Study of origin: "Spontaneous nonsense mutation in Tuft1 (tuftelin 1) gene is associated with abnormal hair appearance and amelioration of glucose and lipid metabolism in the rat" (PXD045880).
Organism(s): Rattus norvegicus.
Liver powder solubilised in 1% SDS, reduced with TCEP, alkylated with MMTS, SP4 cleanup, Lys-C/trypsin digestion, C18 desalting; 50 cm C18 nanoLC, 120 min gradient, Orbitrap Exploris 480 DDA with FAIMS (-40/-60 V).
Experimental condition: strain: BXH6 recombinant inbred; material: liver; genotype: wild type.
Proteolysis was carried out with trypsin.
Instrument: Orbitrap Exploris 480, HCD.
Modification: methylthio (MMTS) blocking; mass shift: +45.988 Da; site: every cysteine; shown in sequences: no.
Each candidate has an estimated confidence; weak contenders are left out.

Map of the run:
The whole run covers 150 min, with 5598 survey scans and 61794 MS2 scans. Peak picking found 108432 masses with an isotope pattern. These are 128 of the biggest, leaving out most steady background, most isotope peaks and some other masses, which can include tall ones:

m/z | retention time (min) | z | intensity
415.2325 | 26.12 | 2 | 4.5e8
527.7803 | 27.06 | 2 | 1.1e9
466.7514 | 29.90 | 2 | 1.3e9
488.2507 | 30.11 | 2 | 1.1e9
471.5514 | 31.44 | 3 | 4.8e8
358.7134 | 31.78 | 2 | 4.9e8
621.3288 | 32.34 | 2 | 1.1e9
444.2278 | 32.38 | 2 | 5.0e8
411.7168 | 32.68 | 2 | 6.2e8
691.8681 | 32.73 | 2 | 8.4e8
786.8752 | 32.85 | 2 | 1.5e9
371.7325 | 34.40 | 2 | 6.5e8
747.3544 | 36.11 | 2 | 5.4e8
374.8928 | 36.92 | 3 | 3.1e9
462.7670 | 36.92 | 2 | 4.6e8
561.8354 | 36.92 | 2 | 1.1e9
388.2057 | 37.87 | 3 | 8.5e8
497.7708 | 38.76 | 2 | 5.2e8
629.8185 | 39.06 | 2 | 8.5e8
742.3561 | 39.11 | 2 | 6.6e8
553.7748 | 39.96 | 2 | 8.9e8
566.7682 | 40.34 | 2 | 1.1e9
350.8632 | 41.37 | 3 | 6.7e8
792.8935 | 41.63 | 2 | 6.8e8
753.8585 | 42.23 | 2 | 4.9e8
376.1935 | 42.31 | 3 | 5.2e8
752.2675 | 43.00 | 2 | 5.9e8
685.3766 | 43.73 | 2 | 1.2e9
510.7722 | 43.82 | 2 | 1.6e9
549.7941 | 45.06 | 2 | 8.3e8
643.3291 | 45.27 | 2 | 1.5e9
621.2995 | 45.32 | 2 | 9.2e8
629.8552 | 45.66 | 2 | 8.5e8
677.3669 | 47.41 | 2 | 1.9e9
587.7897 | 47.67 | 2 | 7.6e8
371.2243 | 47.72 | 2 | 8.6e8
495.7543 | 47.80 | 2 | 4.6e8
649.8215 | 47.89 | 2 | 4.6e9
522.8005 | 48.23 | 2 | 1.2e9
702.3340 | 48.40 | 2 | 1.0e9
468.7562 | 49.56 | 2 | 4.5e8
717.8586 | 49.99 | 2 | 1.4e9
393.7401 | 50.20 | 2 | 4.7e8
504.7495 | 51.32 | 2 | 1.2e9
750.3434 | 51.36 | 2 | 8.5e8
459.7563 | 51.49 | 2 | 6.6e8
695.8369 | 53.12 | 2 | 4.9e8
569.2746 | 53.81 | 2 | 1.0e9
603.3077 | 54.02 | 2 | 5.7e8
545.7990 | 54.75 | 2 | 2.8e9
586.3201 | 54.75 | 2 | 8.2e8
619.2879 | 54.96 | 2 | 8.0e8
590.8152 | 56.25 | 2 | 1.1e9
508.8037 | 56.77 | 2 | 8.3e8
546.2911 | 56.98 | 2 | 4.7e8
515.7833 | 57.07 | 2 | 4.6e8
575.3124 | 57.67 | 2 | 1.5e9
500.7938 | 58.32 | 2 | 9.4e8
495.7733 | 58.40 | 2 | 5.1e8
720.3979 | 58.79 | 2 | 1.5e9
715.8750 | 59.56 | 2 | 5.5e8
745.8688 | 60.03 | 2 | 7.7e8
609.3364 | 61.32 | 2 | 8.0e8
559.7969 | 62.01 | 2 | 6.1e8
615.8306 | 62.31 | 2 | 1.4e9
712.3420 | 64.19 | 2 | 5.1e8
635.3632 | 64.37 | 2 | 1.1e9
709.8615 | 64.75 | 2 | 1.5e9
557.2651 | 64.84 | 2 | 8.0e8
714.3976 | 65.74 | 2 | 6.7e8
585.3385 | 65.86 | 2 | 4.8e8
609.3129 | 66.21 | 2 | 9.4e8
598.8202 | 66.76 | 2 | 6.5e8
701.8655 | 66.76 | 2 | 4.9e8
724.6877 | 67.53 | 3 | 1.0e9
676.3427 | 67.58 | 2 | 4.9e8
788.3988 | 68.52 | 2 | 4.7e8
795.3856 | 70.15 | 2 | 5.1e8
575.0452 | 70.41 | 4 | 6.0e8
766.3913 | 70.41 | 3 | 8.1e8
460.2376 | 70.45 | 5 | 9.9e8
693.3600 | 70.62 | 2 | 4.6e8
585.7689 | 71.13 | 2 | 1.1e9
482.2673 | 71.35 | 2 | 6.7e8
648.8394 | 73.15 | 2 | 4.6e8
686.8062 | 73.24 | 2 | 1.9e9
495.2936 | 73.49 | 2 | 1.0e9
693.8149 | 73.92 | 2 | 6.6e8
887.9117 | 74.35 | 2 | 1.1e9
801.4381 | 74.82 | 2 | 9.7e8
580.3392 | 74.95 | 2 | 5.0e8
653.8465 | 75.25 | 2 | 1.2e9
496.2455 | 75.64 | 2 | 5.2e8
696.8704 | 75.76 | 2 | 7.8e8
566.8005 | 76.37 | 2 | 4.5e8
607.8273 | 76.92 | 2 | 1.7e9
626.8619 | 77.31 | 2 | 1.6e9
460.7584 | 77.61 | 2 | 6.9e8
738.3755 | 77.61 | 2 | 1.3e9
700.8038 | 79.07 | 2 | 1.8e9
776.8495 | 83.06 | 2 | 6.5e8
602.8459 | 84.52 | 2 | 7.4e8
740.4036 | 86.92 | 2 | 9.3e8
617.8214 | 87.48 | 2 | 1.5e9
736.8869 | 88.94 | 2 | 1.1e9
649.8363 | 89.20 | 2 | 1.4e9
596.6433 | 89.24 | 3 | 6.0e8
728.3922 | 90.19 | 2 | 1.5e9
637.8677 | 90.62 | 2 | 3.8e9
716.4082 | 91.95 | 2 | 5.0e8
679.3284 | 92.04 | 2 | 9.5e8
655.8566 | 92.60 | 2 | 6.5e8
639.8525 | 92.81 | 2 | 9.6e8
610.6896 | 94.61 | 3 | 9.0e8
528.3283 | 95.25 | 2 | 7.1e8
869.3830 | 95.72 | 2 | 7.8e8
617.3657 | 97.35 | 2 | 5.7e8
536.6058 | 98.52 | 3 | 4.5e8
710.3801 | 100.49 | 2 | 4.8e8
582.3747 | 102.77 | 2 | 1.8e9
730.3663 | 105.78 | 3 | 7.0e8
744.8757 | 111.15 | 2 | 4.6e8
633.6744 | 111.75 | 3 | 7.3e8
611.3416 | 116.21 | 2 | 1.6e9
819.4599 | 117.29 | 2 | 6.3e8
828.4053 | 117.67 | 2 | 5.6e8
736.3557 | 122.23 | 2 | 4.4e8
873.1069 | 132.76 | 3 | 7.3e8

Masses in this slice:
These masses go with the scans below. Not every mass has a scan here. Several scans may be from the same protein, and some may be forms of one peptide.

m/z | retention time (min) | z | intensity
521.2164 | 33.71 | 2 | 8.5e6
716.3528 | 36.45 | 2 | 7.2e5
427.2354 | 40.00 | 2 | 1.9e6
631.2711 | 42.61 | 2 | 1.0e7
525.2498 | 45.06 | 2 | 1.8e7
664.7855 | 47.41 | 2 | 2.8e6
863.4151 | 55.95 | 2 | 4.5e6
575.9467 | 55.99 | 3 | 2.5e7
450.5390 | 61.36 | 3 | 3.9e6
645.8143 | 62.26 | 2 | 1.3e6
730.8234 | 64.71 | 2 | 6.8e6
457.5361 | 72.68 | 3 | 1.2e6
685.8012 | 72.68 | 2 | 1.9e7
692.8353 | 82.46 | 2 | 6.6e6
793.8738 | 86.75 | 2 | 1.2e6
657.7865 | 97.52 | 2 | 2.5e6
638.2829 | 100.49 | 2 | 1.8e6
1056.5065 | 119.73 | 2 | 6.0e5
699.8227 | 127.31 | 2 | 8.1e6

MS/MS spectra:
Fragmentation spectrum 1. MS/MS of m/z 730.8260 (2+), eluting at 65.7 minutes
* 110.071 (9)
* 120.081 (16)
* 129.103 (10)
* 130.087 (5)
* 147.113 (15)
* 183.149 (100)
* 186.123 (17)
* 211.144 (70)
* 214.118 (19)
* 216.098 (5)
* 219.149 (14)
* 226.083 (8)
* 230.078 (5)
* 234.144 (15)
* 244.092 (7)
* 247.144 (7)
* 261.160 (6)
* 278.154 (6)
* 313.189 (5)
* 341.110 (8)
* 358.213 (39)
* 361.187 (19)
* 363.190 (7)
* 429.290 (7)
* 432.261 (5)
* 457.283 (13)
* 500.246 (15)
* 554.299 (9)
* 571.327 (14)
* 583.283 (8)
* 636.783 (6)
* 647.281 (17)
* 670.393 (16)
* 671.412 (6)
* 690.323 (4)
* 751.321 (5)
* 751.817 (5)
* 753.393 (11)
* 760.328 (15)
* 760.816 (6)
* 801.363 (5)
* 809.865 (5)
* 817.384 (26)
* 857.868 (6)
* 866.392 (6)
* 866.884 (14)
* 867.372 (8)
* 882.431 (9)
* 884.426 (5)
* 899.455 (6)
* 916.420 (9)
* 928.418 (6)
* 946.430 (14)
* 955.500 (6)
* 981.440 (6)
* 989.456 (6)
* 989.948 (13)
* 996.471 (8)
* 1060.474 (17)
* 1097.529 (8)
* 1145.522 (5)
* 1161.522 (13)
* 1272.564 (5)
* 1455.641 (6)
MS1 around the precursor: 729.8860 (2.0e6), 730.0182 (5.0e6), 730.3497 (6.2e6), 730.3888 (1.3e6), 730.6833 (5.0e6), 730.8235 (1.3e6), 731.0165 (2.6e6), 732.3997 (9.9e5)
Peak annotations: 147.113 is y1; 278.154 is y2; 955.500 is y8; 244.092 is b2; 129.103 is y1-18; 130.087 is y1-17; 226.083 is b2-18; 341.110 is b3-18; 216.098 is a2
Hits: {"ENDM(ox)SNYSLLMK": "good, 90%"}

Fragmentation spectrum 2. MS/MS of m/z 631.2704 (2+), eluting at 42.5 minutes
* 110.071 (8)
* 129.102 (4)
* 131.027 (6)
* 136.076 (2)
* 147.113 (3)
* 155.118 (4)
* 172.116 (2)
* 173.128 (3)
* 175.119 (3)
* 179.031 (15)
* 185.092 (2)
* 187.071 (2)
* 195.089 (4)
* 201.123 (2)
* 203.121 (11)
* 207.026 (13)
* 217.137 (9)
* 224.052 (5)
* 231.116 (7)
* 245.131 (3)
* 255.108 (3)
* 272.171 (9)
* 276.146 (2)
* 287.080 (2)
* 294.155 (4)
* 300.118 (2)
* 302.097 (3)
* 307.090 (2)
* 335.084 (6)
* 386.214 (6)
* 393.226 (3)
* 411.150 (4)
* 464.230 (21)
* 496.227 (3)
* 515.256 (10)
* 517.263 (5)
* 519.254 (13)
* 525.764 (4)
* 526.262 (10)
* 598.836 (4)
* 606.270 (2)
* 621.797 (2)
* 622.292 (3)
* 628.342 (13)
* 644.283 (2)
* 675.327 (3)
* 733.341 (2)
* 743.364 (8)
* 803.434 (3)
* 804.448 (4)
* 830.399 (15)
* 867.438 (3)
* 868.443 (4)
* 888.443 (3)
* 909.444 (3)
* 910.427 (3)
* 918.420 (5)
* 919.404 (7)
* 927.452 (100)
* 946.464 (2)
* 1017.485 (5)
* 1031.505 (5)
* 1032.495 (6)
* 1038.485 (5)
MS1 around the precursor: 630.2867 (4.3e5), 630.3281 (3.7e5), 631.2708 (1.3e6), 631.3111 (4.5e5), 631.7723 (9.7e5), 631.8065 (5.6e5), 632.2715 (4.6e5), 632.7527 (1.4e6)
Peak annotations: 175.119 is y1; 272.171 is y2; 386.214 is y3; 515.256 is y4; 628.342 is y5; 743.364 is y6; 830.399 is y7; 927.452 is y8; 464.230 is y8^2; 207.026 is b2; 335.084 is b3; 909.444 is y8-18; 910.427 is y8-17; 1038.485 is y9-17; 519.254 is y9-18^2; 179.031 is a2; 307.090 is a3; 185.092 is int(PS); 300.118 is int(PSD)
Hits: {"GCQPSDIENPR": "firm, 99%"}

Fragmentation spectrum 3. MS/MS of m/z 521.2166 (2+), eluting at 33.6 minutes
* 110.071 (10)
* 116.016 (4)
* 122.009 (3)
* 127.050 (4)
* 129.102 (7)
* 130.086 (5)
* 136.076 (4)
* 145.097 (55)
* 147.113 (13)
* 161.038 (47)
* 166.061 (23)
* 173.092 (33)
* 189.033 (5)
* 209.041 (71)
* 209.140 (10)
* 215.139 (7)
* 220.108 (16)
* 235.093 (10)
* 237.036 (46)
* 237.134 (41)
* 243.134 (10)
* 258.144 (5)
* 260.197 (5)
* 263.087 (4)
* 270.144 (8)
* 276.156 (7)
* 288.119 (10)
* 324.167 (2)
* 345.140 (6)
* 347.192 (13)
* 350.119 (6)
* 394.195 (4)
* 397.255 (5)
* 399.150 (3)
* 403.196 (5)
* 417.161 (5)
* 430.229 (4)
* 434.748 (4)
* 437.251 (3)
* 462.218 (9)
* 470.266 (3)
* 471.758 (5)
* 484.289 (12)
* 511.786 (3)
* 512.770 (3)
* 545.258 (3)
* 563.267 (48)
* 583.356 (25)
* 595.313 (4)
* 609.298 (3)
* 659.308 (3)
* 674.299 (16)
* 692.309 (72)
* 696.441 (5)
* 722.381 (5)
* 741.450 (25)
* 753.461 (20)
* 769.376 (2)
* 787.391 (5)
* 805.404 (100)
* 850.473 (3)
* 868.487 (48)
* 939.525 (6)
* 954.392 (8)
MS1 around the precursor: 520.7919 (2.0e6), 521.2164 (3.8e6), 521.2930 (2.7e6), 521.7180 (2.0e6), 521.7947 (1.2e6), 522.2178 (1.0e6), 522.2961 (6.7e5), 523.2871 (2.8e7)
Peak annotations: 147.113 is y1; 276.156 is y2; 347.192 is y3; 462.218 is y4; 563.267 is y5; 692.309 is y6; 403.196 is y7^2; 954.392 is y8; 237.036 is b2; 350.119 is b3; 129.102 is y1-18; 130.086 is y1-17; 258.144 is y2-18; 545.258 is y5-18; 674.299 is y6-18; 787.391 is y7-18; 394.195 is y7-18^2; 209.041 is a2; 215.139 is int(LE-28); 235.093 is int(CL-28); 243.134 is int(LE); 263.087 is int(CL); 417.161 is int(ETDA)
Hits: {"SCLETDAEK": "firm, 99%"}
Further peaks fit a co-eluting peptide: TADGIVSHLK [z=2] - 173.092 is b2; 260.197 is y2; 288.119 is b3; 345.140 is b4; 397.255 is y3; 484.289 is y4; 583.356 is y5; 696.441 is y6; 753.461 is y7; 868.487 is y8; 939.525 is y9

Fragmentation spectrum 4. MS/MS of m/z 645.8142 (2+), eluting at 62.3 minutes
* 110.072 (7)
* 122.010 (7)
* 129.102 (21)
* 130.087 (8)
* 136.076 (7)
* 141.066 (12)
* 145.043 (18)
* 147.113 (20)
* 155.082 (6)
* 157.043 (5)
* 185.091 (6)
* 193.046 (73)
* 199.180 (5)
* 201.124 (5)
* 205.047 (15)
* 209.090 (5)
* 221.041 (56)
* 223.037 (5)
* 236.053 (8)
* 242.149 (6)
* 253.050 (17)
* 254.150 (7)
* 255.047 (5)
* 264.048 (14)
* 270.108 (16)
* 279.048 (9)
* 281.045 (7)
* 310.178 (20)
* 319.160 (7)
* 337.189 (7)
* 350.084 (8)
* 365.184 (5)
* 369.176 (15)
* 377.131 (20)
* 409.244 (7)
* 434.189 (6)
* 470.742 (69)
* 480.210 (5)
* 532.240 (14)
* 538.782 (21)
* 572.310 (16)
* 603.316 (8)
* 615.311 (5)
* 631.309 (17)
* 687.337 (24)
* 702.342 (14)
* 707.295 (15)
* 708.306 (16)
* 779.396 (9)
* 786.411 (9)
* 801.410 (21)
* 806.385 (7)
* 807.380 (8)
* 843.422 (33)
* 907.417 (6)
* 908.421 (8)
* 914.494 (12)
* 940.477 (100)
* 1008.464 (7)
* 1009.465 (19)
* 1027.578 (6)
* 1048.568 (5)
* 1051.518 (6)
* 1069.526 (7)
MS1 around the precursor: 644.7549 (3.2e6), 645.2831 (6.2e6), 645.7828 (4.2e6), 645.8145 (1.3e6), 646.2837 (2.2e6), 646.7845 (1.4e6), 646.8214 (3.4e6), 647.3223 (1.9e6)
Peak annotations: 147.113 is y1; 615.311 is y7; 702.342 is y8; 801.410 is y9; 914.494 is y10; 1027.578 is y11; 264.048 is b2; 377.131 is b3; 129.102 is y1-18; 130.087 is y1-17; 201.124 is y2-17; 236.053 is a2
Hits: {"NCIIVSPDAGGAK": "good, 90%"}
Further peaks fit a co-eluting peptide: ACEPGVDYVYK [z=2] - 221.041 is b2; 310.178 is y2; 350.084 is b3; 409.244 is y3; 572.310 is y4; 687.337 is y5; 843.422 is y7; 940.477 is y8; 1069.526 is y9

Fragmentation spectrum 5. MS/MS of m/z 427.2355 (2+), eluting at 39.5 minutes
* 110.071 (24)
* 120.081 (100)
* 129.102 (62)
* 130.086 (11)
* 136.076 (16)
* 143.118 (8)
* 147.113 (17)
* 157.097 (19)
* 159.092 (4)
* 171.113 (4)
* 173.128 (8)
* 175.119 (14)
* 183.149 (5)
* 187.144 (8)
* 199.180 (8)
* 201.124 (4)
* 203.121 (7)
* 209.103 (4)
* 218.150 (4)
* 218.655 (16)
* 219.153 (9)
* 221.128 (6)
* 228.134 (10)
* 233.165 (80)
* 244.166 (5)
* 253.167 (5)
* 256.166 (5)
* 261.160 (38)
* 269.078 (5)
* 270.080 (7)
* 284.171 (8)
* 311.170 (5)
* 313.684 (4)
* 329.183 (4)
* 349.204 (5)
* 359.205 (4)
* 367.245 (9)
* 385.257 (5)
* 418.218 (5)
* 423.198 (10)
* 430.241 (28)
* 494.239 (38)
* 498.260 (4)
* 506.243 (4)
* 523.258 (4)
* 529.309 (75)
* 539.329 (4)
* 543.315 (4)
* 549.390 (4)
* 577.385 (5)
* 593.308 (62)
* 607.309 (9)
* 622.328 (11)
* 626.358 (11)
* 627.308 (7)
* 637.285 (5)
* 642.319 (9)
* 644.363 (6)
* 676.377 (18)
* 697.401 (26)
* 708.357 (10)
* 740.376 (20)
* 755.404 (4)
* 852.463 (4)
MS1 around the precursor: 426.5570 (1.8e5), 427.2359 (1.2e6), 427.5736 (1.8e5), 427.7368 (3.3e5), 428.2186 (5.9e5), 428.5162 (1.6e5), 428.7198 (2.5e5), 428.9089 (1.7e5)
Peak annotations: 175.119 is y1; 423.198 is y3; 494.239 is y4; 593.308 is y5; 740.376 is y6; 261.160 is b2; 359.205 is y3-64; 430.241 is y4-64; 529.309 is y5-64; 676.377 is y6-64; 233.165 is a2; 120.081 is imm F
Hits: {"LFVATM(ox)R": "firm, 99%"}

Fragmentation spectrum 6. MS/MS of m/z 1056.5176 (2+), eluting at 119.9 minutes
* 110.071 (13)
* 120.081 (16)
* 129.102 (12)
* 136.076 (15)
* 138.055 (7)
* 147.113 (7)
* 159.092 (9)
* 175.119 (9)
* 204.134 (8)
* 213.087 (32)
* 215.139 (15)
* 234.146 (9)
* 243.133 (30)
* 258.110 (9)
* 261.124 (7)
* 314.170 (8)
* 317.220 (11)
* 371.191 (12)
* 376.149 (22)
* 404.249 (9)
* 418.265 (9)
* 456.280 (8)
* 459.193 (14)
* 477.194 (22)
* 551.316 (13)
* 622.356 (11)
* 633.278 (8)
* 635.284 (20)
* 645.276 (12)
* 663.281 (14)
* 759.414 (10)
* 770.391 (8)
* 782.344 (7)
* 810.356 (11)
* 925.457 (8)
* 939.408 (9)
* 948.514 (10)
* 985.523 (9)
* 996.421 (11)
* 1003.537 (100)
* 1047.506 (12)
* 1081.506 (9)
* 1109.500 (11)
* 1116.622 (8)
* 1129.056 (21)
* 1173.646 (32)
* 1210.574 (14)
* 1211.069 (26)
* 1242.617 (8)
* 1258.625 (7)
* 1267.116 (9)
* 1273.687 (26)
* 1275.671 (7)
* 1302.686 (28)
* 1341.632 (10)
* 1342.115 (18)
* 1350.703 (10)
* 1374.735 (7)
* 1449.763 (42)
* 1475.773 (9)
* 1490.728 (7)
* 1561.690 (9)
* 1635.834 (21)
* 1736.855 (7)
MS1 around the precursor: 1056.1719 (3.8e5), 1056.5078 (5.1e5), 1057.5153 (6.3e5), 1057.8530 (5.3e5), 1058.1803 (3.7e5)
Peak annotations: 147.113 is y1; 234.146 is y2; 404.249 is y4; 551.316 is y5; 622.356 is y6; 759.414 is y7; 1003.537 is y9; 1116.622 is y10; 1173.646 is y11; 1302.686 is y12; 1449.763 is y13; 1635.834 is y14; 1736.855 is y15; 213.087 is b2; 376.149 is b3; 477.194 is b4; 663.281 is b5; 810.356 is b6; 996.421 is b8; 1109.500 is b9; 1561.690 is b13; 129.102 is y1-18; 985.523 is y9-18; 459.193 is b4-18; 645.276 is b5-18; 635.284 is a5; 1081.506 is a9; 1047.506 is precursor-18^2; 110.071 is imm H; 120.081 is imm F; 136.076 is imm Y; 159.092 is imm W
Hits: {"PDYTWFEGIPFHAFGISK": "firm, 99%"}

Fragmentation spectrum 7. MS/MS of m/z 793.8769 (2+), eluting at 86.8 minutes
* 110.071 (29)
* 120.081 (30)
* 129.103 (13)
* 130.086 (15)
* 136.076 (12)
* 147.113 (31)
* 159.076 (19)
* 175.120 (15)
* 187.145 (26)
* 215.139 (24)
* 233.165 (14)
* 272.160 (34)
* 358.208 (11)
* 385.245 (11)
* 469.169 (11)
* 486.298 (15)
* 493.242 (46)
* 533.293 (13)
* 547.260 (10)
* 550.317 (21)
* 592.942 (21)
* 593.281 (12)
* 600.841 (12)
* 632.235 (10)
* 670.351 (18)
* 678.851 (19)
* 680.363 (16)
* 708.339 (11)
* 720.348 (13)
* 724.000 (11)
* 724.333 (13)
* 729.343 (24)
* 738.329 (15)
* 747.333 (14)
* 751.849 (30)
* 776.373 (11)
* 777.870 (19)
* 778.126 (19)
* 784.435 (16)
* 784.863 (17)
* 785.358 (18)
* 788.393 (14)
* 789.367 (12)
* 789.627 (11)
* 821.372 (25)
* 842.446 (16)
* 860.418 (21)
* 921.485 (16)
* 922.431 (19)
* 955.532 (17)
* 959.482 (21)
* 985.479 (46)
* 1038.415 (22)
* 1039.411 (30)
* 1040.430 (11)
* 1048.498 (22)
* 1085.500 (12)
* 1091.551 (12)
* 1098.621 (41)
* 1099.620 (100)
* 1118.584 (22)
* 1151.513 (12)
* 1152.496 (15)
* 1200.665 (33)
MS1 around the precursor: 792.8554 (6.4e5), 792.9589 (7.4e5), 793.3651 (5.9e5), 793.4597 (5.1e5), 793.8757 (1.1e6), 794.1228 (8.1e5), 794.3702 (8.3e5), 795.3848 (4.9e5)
Peak annotations: 175.120 is y1; 729.343 is y5; 842.446 is y6; 955.532 is y7; 1118.584 is y8; 678.851 is y10^2; 469.169 is b4; 632.235 is b5; 670.351 is y10-17^2; 784.863 is precursor-18^2; 785.358 is precursor-17^2; 110.071 is imm H; 136.076 is imm Y
Hits: {"DDTHYLLYIYDR": "firm, 99%"}

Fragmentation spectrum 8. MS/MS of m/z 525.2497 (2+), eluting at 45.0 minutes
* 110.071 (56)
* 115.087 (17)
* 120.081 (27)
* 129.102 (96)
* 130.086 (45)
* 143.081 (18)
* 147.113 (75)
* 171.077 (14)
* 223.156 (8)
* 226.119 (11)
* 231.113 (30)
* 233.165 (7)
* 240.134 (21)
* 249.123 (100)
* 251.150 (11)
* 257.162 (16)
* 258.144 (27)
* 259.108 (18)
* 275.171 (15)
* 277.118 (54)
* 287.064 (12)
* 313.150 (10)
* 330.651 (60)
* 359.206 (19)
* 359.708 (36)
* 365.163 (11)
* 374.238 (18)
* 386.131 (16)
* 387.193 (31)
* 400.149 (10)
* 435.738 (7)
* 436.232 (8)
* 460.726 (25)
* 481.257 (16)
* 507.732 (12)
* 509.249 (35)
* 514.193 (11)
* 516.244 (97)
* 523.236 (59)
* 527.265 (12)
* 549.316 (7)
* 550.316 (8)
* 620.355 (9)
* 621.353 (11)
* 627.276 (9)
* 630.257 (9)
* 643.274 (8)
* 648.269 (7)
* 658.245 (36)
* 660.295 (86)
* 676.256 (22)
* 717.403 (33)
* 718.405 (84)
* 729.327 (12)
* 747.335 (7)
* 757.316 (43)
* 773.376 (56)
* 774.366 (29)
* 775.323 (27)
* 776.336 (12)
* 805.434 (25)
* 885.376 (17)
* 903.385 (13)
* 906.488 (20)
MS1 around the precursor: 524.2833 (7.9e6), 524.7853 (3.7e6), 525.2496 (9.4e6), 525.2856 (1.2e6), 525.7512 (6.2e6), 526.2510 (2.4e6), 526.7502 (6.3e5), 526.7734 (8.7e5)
Peak annotations: 147.113 is y1; 275.171 is y2; 374.238 is y3; 523.236 is y4; 660.295 is y5; 330.651 is y5^2; 773.376 is y6; 387.193 is y6^2; 460.726 is y7^2; 277.118 is b2; 527.265 is b4; 676.256 is b5; 775.323 is b6; 903.385 is b7; 129.102 is y1-18; 130.086 is y1-17; 257.162 is y2-18; 258.144 is y2-17; 643.274 is y5-17; 259.108 is b2-18; 509.249 is b4-18; 658.245 is b5-18; 757.316 is b6-18; 885.376 is b7-18; 249.123 is a2; 747.335 is a6; 516.244 is precursor-18^2; 223.156 is int(LH-28); 251.150 is int(LH); 287.064 is int(HC); 386.131 is int(HCV); 400.149 is int(LHC); 514.193 is int(HCVQ); 110.071 is imm H; 120.081 is imm F
Hits: {"EFLHCVQK": "firm, 99%"}

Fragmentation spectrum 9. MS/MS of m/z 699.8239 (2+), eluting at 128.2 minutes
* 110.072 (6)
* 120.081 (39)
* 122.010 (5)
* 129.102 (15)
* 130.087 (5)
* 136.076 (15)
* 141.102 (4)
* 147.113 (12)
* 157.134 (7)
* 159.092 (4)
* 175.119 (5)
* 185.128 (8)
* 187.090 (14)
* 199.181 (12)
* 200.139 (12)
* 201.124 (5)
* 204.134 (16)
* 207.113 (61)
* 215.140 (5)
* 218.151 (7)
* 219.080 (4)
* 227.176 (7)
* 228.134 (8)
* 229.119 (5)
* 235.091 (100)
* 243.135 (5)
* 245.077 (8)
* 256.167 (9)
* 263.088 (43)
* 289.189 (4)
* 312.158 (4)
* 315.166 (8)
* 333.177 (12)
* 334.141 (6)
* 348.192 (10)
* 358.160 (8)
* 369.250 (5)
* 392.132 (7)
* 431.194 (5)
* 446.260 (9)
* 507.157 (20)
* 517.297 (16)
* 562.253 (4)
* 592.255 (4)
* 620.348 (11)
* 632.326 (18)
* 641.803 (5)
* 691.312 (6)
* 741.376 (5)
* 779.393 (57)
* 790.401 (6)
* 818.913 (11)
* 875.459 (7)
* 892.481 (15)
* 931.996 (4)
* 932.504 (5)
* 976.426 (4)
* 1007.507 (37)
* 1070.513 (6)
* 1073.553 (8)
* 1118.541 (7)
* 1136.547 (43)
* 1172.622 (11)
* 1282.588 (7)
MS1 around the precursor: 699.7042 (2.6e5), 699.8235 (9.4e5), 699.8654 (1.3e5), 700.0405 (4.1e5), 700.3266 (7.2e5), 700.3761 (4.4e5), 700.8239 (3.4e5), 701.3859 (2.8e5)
Peak annotations: 147.113 is y1; 204.134 is y2; 333.177 is y3; 446.260 is y4; 517.297 is y5; 632.326 is y6; 779.393 is y7; 892.481 is y8; 1007.507 is y9; 1136.547 is y10; 263.088 is b2; 392.132 is b3; 507.157 is b4; 129.102 is y1-18; 130.087 is y1-17; 315.166 is y3-18; 875.459 is y8-17; 1118.541 is y10-18; 245.077 is b2-18; 122.010 is a1; 235.091 is a2; 157.134 is int(AL-28); 185.128 is int(AL); 201.124 is int(DI-28); 215.140 is int(LE-28); 229.119 is int(DI); 243.135 is int(LE); 334.141 is int(FDA); 358.160 is int(LED); 120.081 is imm F
Hits: {"CLEDIFDALEGK": "firm, 99%"}

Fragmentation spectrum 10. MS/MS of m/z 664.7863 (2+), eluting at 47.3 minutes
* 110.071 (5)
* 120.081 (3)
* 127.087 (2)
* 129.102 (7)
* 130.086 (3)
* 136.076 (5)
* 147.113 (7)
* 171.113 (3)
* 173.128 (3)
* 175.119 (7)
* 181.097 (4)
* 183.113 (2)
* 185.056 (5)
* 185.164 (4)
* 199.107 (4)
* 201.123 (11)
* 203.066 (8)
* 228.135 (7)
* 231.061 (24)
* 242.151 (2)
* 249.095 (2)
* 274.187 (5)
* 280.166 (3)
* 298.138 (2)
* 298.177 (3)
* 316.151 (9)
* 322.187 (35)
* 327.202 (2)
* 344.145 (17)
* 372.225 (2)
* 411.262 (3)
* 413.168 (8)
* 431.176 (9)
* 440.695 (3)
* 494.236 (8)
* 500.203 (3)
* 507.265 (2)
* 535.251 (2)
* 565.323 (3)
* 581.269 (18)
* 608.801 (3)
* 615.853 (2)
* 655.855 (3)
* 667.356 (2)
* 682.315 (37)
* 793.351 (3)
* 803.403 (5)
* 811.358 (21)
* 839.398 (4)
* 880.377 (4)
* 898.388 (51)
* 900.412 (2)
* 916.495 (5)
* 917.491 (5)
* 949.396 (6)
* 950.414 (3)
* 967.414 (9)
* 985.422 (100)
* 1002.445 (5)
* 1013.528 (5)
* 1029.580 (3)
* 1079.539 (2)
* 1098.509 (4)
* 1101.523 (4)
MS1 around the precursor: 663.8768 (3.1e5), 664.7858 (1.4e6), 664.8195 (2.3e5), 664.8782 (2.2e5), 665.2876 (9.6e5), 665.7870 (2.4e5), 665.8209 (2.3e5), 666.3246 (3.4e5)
Peak annotations: 175.119 is y1; 322.187 is y2; 494.236 is y4; 581.269 is y5; 682.315 is y6; 811.358 is y7; 898.388 is y8; 985.422 is y9; 1098.509 is y10; 231.061 is b2; 344.145 is b3; 431.176 is b4; 793.351 is y7-18; 880.377 is y8-18; 440.695 is y8-18^2; 967.414 is y9-18; 413.168 is b4-18; 500.203 is b5-18; 203.066 is a2; 316.151 is a3; 173.128 is int(IS-28); 183.113 is int(IS-18); 201.123 is int(IS); 120.081 is imm F
Hits: {"DDISSETSGDFR": "firm, 99%"}

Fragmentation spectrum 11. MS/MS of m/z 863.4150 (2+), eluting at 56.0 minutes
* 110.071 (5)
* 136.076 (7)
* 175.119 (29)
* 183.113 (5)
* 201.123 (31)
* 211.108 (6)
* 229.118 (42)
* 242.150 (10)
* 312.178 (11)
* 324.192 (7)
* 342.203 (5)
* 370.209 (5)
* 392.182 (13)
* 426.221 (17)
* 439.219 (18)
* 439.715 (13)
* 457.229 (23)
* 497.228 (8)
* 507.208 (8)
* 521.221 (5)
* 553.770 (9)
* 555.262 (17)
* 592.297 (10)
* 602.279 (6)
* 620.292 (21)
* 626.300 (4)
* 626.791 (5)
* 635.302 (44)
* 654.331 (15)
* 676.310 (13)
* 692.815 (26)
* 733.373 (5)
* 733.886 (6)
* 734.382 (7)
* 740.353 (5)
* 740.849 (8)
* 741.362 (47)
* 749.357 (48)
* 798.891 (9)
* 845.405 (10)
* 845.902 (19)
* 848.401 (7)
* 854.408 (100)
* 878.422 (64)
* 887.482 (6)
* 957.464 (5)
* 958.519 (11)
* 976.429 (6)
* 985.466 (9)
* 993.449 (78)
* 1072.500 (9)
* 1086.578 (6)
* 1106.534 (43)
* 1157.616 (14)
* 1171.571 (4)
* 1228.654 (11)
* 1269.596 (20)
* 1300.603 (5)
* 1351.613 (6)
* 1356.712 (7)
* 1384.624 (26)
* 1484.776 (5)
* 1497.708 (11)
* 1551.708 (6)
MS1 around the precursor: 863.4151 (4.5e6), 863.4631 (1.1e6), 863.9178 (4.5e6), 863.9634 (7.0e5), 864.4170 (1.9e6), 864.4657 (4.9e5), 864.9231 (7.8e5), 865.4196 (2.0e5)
Peak annotations: 175.119 is y1; 312.178 is y2; 426.221 is y3; 555.262 is y4; 654.331 is y5; 741.362 is y6; 878.422 is y7; 439.715 is y7^2; 993.449 is y8; 497.228 is y8^2; 1106.534 is y9; 553.770 is y9^2; 1269.596 is y10; 635.302 is y10^2; 1384.624 is y11; 692.815 is y11^2; 1497.708 is y12; 749.357 is y12^2; 798.891 is y13^2; 229.118 is b2; 342.203 is b3; 457.229 is b4; 620.292 is b5; 733.373 is b6; 848.401 is b7; 985.466 is b8; 1072.500 is b9; 1171.571 is b10; 1300.603 is b11; 1551.708 is b13; 976.429 is y8-17; 626.300 is y10-18^2; 626.791 is y10-17^2; 740.353 is y12-18^2; 740.849 is y12-17^2; 211.108 is b2-18; 324.192 is b3-18; 439.219 is b4-18; 602.279 is b5-18; 201.123 is a2; 592.297 is a5; 957.464 is a8; 854.408 is precursor-18^2; 392.182 is int(LDY); 507.208 is int(DYID); 110.071 is imm H; 136.076 is imm Y
Hits: {"EVLDYIDHSVENHR": "firm, 99%"}
Further peaks fit a co-eluting peptide: LQQQAAQAAQELAVEK [z=2] - 242.150 is b2; 370.209 is b3; 887.482 is y8; 958.519 is y9; 1086.578 is y10; 1157.616 is y11; 1228.654 is y12; 1356.712 is y13; 1484.776 is y14

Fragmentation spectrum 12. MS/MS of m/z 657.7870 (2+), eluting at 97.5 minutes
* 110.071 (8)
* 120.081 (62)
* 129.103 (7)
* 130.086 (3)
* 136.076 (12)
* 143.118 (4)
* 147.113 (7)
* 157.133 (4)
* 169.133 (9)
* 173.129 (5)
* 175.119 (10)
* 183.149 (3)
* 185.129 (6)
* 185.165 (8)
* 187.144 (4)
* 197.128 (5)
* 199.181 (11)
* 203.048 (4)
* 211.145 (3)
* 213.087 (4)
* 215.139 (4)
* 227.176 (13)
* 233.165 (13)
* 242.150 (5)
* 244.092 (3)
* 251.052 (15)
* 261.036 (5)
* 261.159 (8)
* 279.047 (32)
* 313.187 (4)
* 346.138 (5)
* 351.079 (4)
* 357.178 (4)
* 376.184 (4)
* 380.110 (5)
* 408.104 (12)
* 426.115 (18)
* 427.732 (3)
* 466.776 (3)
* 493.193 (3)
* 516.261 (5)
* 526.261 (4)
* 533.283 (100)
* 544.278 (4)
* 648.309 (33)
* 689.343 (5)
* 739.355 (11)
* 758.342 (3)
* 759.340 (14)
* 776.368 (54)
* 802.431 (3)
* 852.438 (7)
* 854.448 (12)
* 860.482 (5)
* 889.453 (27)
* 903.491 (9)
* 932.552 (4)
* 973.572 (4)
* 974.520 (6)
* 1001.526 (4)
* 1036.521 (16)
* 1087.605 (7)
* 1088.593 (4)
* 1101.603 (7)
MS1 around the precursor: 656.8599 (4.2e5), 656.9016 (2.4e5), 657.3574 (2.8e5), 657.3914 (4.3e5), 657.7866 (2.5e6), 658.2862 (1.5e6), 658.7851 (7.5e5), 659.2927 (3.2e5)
Peak annotations: 175.119 is y1; 533.283 is y4; 648.309 is y5; 776.368 is y6; 889.453 is y7; 1036.521 is y8; 279.047 is b2; 426.115 is b3; 516.261 is y4-17; 759.340 is y6-17; 261.036 is b2-18; 408.104 is b3-18; 251.052 is a2; 213.087 is int(DP); 233.165 is int(FL-28); 242.150 is int(LQ); 244.092 is int(QD); 261.159 is int(FL); 357.178 is int(LQD); 120.081 is imm F
Hits: {"ECFLQDPFNR": "firm, 99%"}

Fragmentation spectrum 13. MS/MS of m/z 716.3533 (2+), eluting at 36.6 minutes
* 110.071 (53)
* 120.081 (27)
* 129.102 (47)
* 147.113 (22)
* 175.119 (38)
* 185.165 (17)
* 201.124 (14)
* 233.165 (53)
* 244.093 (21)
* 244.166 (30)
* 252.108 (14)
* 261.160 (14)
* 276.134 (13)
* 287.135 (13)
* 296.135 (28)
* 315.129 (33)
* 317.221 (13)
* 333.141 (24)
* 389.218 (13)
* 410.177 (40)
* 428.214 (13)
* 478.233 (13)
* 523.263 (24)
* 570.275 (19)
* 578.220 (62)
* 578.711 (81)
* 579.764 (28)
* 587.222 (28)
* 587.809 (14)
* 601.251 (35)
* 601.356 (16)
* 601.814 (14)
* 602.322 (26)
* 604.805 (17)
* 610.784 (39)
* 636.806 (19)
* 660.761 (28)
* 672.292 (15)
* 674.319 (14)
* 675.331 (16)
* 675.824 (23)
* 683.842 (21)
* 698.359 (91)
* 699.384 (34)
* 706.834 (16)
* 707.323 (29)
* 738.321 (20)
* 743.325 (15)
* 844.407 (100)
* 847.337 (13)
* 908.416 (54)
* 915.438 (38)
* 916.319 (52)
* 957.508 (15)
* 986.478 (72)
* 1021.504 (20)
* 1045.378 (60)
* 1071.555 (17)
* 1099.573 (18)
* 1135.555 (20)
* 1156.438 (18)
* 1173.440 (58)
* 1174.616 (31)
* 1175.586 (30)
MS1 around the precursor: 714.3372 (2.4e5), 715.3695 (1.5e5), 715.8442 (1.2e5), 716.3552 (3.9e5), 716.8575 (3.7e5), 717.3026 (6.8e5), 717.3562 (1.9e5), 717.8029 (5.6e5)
Peak annotations: 147.113 is y1; 244.166 is y2; 844.407 is y8; 915.438 is y9; 986.478 is y10; 1099.573 is y11; 333.141 is b4; 129.102 is y1-18; 244.093 is b3-18; 315.129 is b4-18; 428.214 is b5-18
Hits: {"SSSALAAPDTTADPK": "good, 90%"}

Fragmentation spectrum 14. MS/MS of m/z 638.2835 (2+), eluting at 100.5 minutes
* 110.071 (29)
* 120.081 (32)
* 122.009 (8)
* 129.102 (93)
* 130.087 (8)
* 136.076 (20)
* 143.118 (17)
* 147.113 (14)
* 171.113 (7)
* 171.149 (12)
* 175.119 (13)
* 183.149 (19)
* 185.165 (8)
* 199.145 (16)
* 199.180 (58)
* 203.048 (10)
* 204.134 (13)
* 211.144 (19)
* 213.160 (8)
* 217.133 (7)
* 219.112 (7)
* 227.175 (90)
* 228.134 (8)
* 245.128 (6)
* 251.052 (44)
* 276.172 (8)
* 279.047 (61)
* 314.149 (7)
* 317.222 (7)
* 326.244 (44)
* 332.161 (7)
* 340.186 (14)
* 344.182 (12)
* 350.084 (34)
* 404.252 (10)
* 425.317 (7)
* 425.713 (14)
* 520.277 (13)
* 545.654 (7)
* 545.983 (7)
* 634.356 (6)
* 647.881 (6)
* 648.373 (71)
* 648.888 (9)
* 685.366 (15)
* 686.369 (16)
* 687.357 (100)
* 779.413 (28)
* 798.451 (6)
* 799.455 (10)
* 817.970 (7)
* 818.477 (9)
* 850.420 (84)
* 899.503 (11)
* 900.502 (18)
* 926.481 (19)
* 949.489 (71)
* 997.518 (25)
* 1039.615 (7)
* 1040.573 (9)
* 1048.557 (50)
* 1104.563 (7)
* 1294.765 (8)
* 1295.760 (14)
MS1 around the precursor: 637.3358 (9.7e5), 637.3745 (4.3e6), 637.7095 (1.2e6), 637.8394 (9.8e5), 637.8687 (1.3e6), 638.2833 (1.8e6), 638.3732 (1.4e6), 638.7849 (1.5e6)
Peak annotations: 147.113 is y1; 204.134 is y2; 317.222 is y3; 404.252 is y4; 648.373 is y6; 779.413 is y7; 926.481 is y8; 997.518 is y9; 279.047 is b2; 350.084 is b3; 129.102 is y1-18; 130.087 is y1-17; 122.009 is a1; 251.052 is a2; 314.149 is int(PFS-18); 332.161 is int(PFS); 120.081 is imm F
Hits: {"CEAFMPFSIGK": "firm, 99%"}
Further peaks fit a co-eluting peptide: GLGM(ox)TLSYLFR [z=2] - 171.113 is b2; 175.119 is y1; 228.134 is b3; 685.366 is y5; 798.451 is y6; 899.503 is y7

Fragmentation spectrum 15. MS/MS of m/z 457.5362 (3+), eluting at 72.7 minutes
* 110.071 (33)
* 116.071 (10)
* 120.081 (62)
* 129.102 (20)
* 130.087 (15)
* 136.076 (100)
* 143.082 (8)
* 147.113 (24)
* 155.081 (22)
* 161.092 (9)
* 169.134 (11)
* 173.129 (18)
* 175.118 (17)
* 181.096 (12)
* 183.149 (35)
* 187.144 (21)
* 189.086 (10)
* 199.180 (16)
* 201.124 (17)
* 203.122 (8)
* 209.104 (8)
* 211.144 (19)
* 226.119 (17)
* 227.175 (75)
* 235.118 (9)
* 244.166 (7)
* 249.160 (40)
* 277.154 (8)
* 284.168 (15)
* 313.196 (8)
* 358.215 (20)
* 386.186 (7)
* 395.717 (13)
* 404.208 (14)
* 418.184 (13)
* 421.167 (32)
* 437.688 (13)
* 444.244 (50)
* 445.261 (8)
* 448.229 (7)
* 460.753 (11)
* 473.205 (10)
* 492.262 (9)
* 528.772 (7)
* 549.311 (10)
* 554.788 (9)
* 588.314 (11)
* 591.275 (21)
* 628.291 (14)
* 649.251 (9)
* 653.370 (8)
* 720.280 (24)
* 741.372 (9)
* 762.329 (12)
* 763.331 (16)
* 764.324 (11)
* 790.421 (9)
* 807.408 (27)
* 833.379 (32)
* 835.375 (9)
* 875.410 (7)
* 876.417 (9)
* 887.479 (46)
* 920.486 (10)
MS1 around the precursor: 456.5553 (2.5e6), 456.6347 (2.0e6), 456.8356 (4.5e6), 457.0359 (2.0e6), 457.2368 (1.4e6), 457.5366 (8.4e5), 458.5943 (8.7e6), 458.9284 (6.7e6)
Peak annotations: 175.118 is y1; 421.167 is y3; 591.275 is y5; 418.184 is y7^2; 386.186 is y7-64^2; 120.081 is imm F
Hits: {"FSDVSPM(ox)GLPCR": "good, 90%"}

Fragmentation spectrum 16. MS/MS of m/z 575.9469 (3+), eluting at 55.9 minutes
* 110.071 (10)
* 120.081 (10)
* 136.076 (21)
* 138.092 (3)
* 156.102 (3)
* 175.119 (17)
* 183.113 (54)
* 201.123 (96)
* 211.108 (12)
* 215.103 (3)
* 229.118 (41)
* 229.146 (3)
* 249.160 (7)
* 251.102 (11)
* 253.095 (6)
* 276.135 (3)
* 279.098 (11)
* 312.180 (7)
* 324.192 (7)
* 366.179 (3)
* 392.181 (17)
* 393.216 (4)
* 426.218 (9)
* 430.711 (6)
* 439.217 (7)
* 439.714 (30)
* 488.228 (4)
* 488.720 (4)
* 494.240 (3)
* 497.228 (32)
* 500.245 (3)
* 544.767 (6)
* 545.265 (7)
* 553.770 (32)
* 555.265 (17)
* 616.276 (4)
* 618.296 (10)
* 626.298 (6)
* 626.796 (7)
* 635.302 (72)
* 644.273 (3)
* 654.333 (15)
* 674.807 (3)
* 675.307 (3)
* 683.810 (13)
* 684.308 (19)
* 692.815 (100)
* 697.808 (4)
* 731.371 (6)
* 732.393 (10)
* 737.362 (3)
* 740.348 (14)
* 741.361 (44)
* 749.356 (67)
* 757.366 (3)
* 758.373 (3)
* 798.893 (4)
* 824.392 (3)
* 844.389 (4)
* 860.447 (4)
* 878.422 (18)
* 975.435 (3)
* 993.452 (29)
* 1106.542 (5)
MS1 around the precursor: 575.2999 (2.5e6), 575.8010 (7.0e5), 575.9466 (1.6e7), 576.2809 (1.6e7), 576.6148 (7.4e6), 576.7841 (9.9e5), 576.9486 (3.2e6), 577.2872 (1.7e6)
Same neutral mass as scan 11, at another charge and at about the same time. The peaks in common include scan 11's y8, y8^2, y9, y9^2, y10^2, y11^2, y12^2 and y13^2.
Peak annotations: 175.119 is y1; 312.180 is y2; 426.218 is y3; 555.265 is y4; 654.333 is y5; 741.361 is y6; 878.422 is y7; 439.714 is y7^2; 993.452 is y8; 497.228 is y8^2; 1106.542 is y9; 553.770 is y9^2; 635.302 is y10^2; 692.815 is y11^2; 749.356 is y12^2; 798.893 is y13^2; 229.118 is b2; 430.711 is y7-18^2; 975.435 is y8-18; 488.228 is y8-18^2; 488.720 is y8-17^2; 544.767 is y9-18^2; 626.298 is y10-18^2; 683.810 is y11-18^2; 684.308 is y11-17^2; 740.348 is y12-18^2; 211.108 is b2-18; 324.192 is b3-18; 439.217 is b4-18; 201.123 is a2; 251.102 is int(DY-28); 253.095 is int(DH); 279.098 is int(DY); 366.179 is int(IDH); 392.181 is int(LDY); 110.071 is imm H; 136.076 is imm Y; 545.265 is y9-18^2 M+1; 626.796 is y10-18^2 M+1
Hits: {"EVLDYIDHSVENHR": "firm, 99%"}

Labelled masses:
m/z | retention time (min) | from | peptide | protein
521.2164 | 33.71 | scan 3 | SCLETDAEK | Crot
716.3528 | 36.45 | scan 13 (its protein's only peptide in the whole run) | SSSALAAPDTTADPK | Arid1b (rests on one peptide)
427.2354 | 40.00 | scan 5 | LFVATM(ox)R | Cyp2b3
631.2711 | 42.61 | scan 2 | GCQPSDIENPR | a variant or close relative of Itgb1
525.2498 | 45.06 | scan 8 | EFLHCVQK | Cpt2
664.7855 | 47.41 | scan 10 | DDISSETSGDFR | Anxa3
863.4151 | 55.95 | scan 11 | EVLDYIDHSVENHR | Cyp2b3
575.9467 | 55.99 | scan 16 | EVLDYIDHSVENHR | Cyp2b3
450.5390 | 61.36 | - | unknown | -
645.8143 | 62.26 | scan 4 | NCIIVSPDAGGAK | Prps2
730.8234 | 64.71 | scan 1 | ENDM(ox)SNYSLLMK | Sult2a1
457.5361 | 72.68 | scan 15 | FSDVSPM(ox)GLPCR | Cyp2b3
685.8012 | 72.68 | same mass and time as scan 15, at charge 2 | FSDVSPM(ox)GLPCR | Cyp2b3
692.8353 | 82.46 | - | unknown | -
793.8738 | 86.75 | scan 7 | DDTHYLLYIYDR | Exosc10
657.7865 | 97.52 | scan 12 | ECFLQDPFNR | Mipep
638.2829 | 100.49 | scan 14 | CEAFMPFSIGK | Cyp2b3
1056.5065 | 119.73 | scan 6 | PDYTWFEGIPFHAFGISK | Sult2a1
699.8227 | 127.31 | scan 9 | CLEDIFDALEGK | Cpt2

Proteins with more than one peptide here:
- Scans 1 and 6: 2 peptides of Sulfotransferase 2A1 (Sult2a1, P15709). These scans cover residues 2-19 and 224-235 of its 284 residues.
- Scans 5, 11, 14, 15 and 16: 4 peptides of Cytochrome P450 2B3 (Cyp2b3, P13107). These scans cover residues 127-133, 240-253, 359-370 and 423-433 of its 491 residues.
- Scans 8 and 9: 2 peptides of Carnitine O-palmitoyltransferase 2, mitochondrial (Cpt2, P18886). These scans cover residues 635-654 of its 658 residues.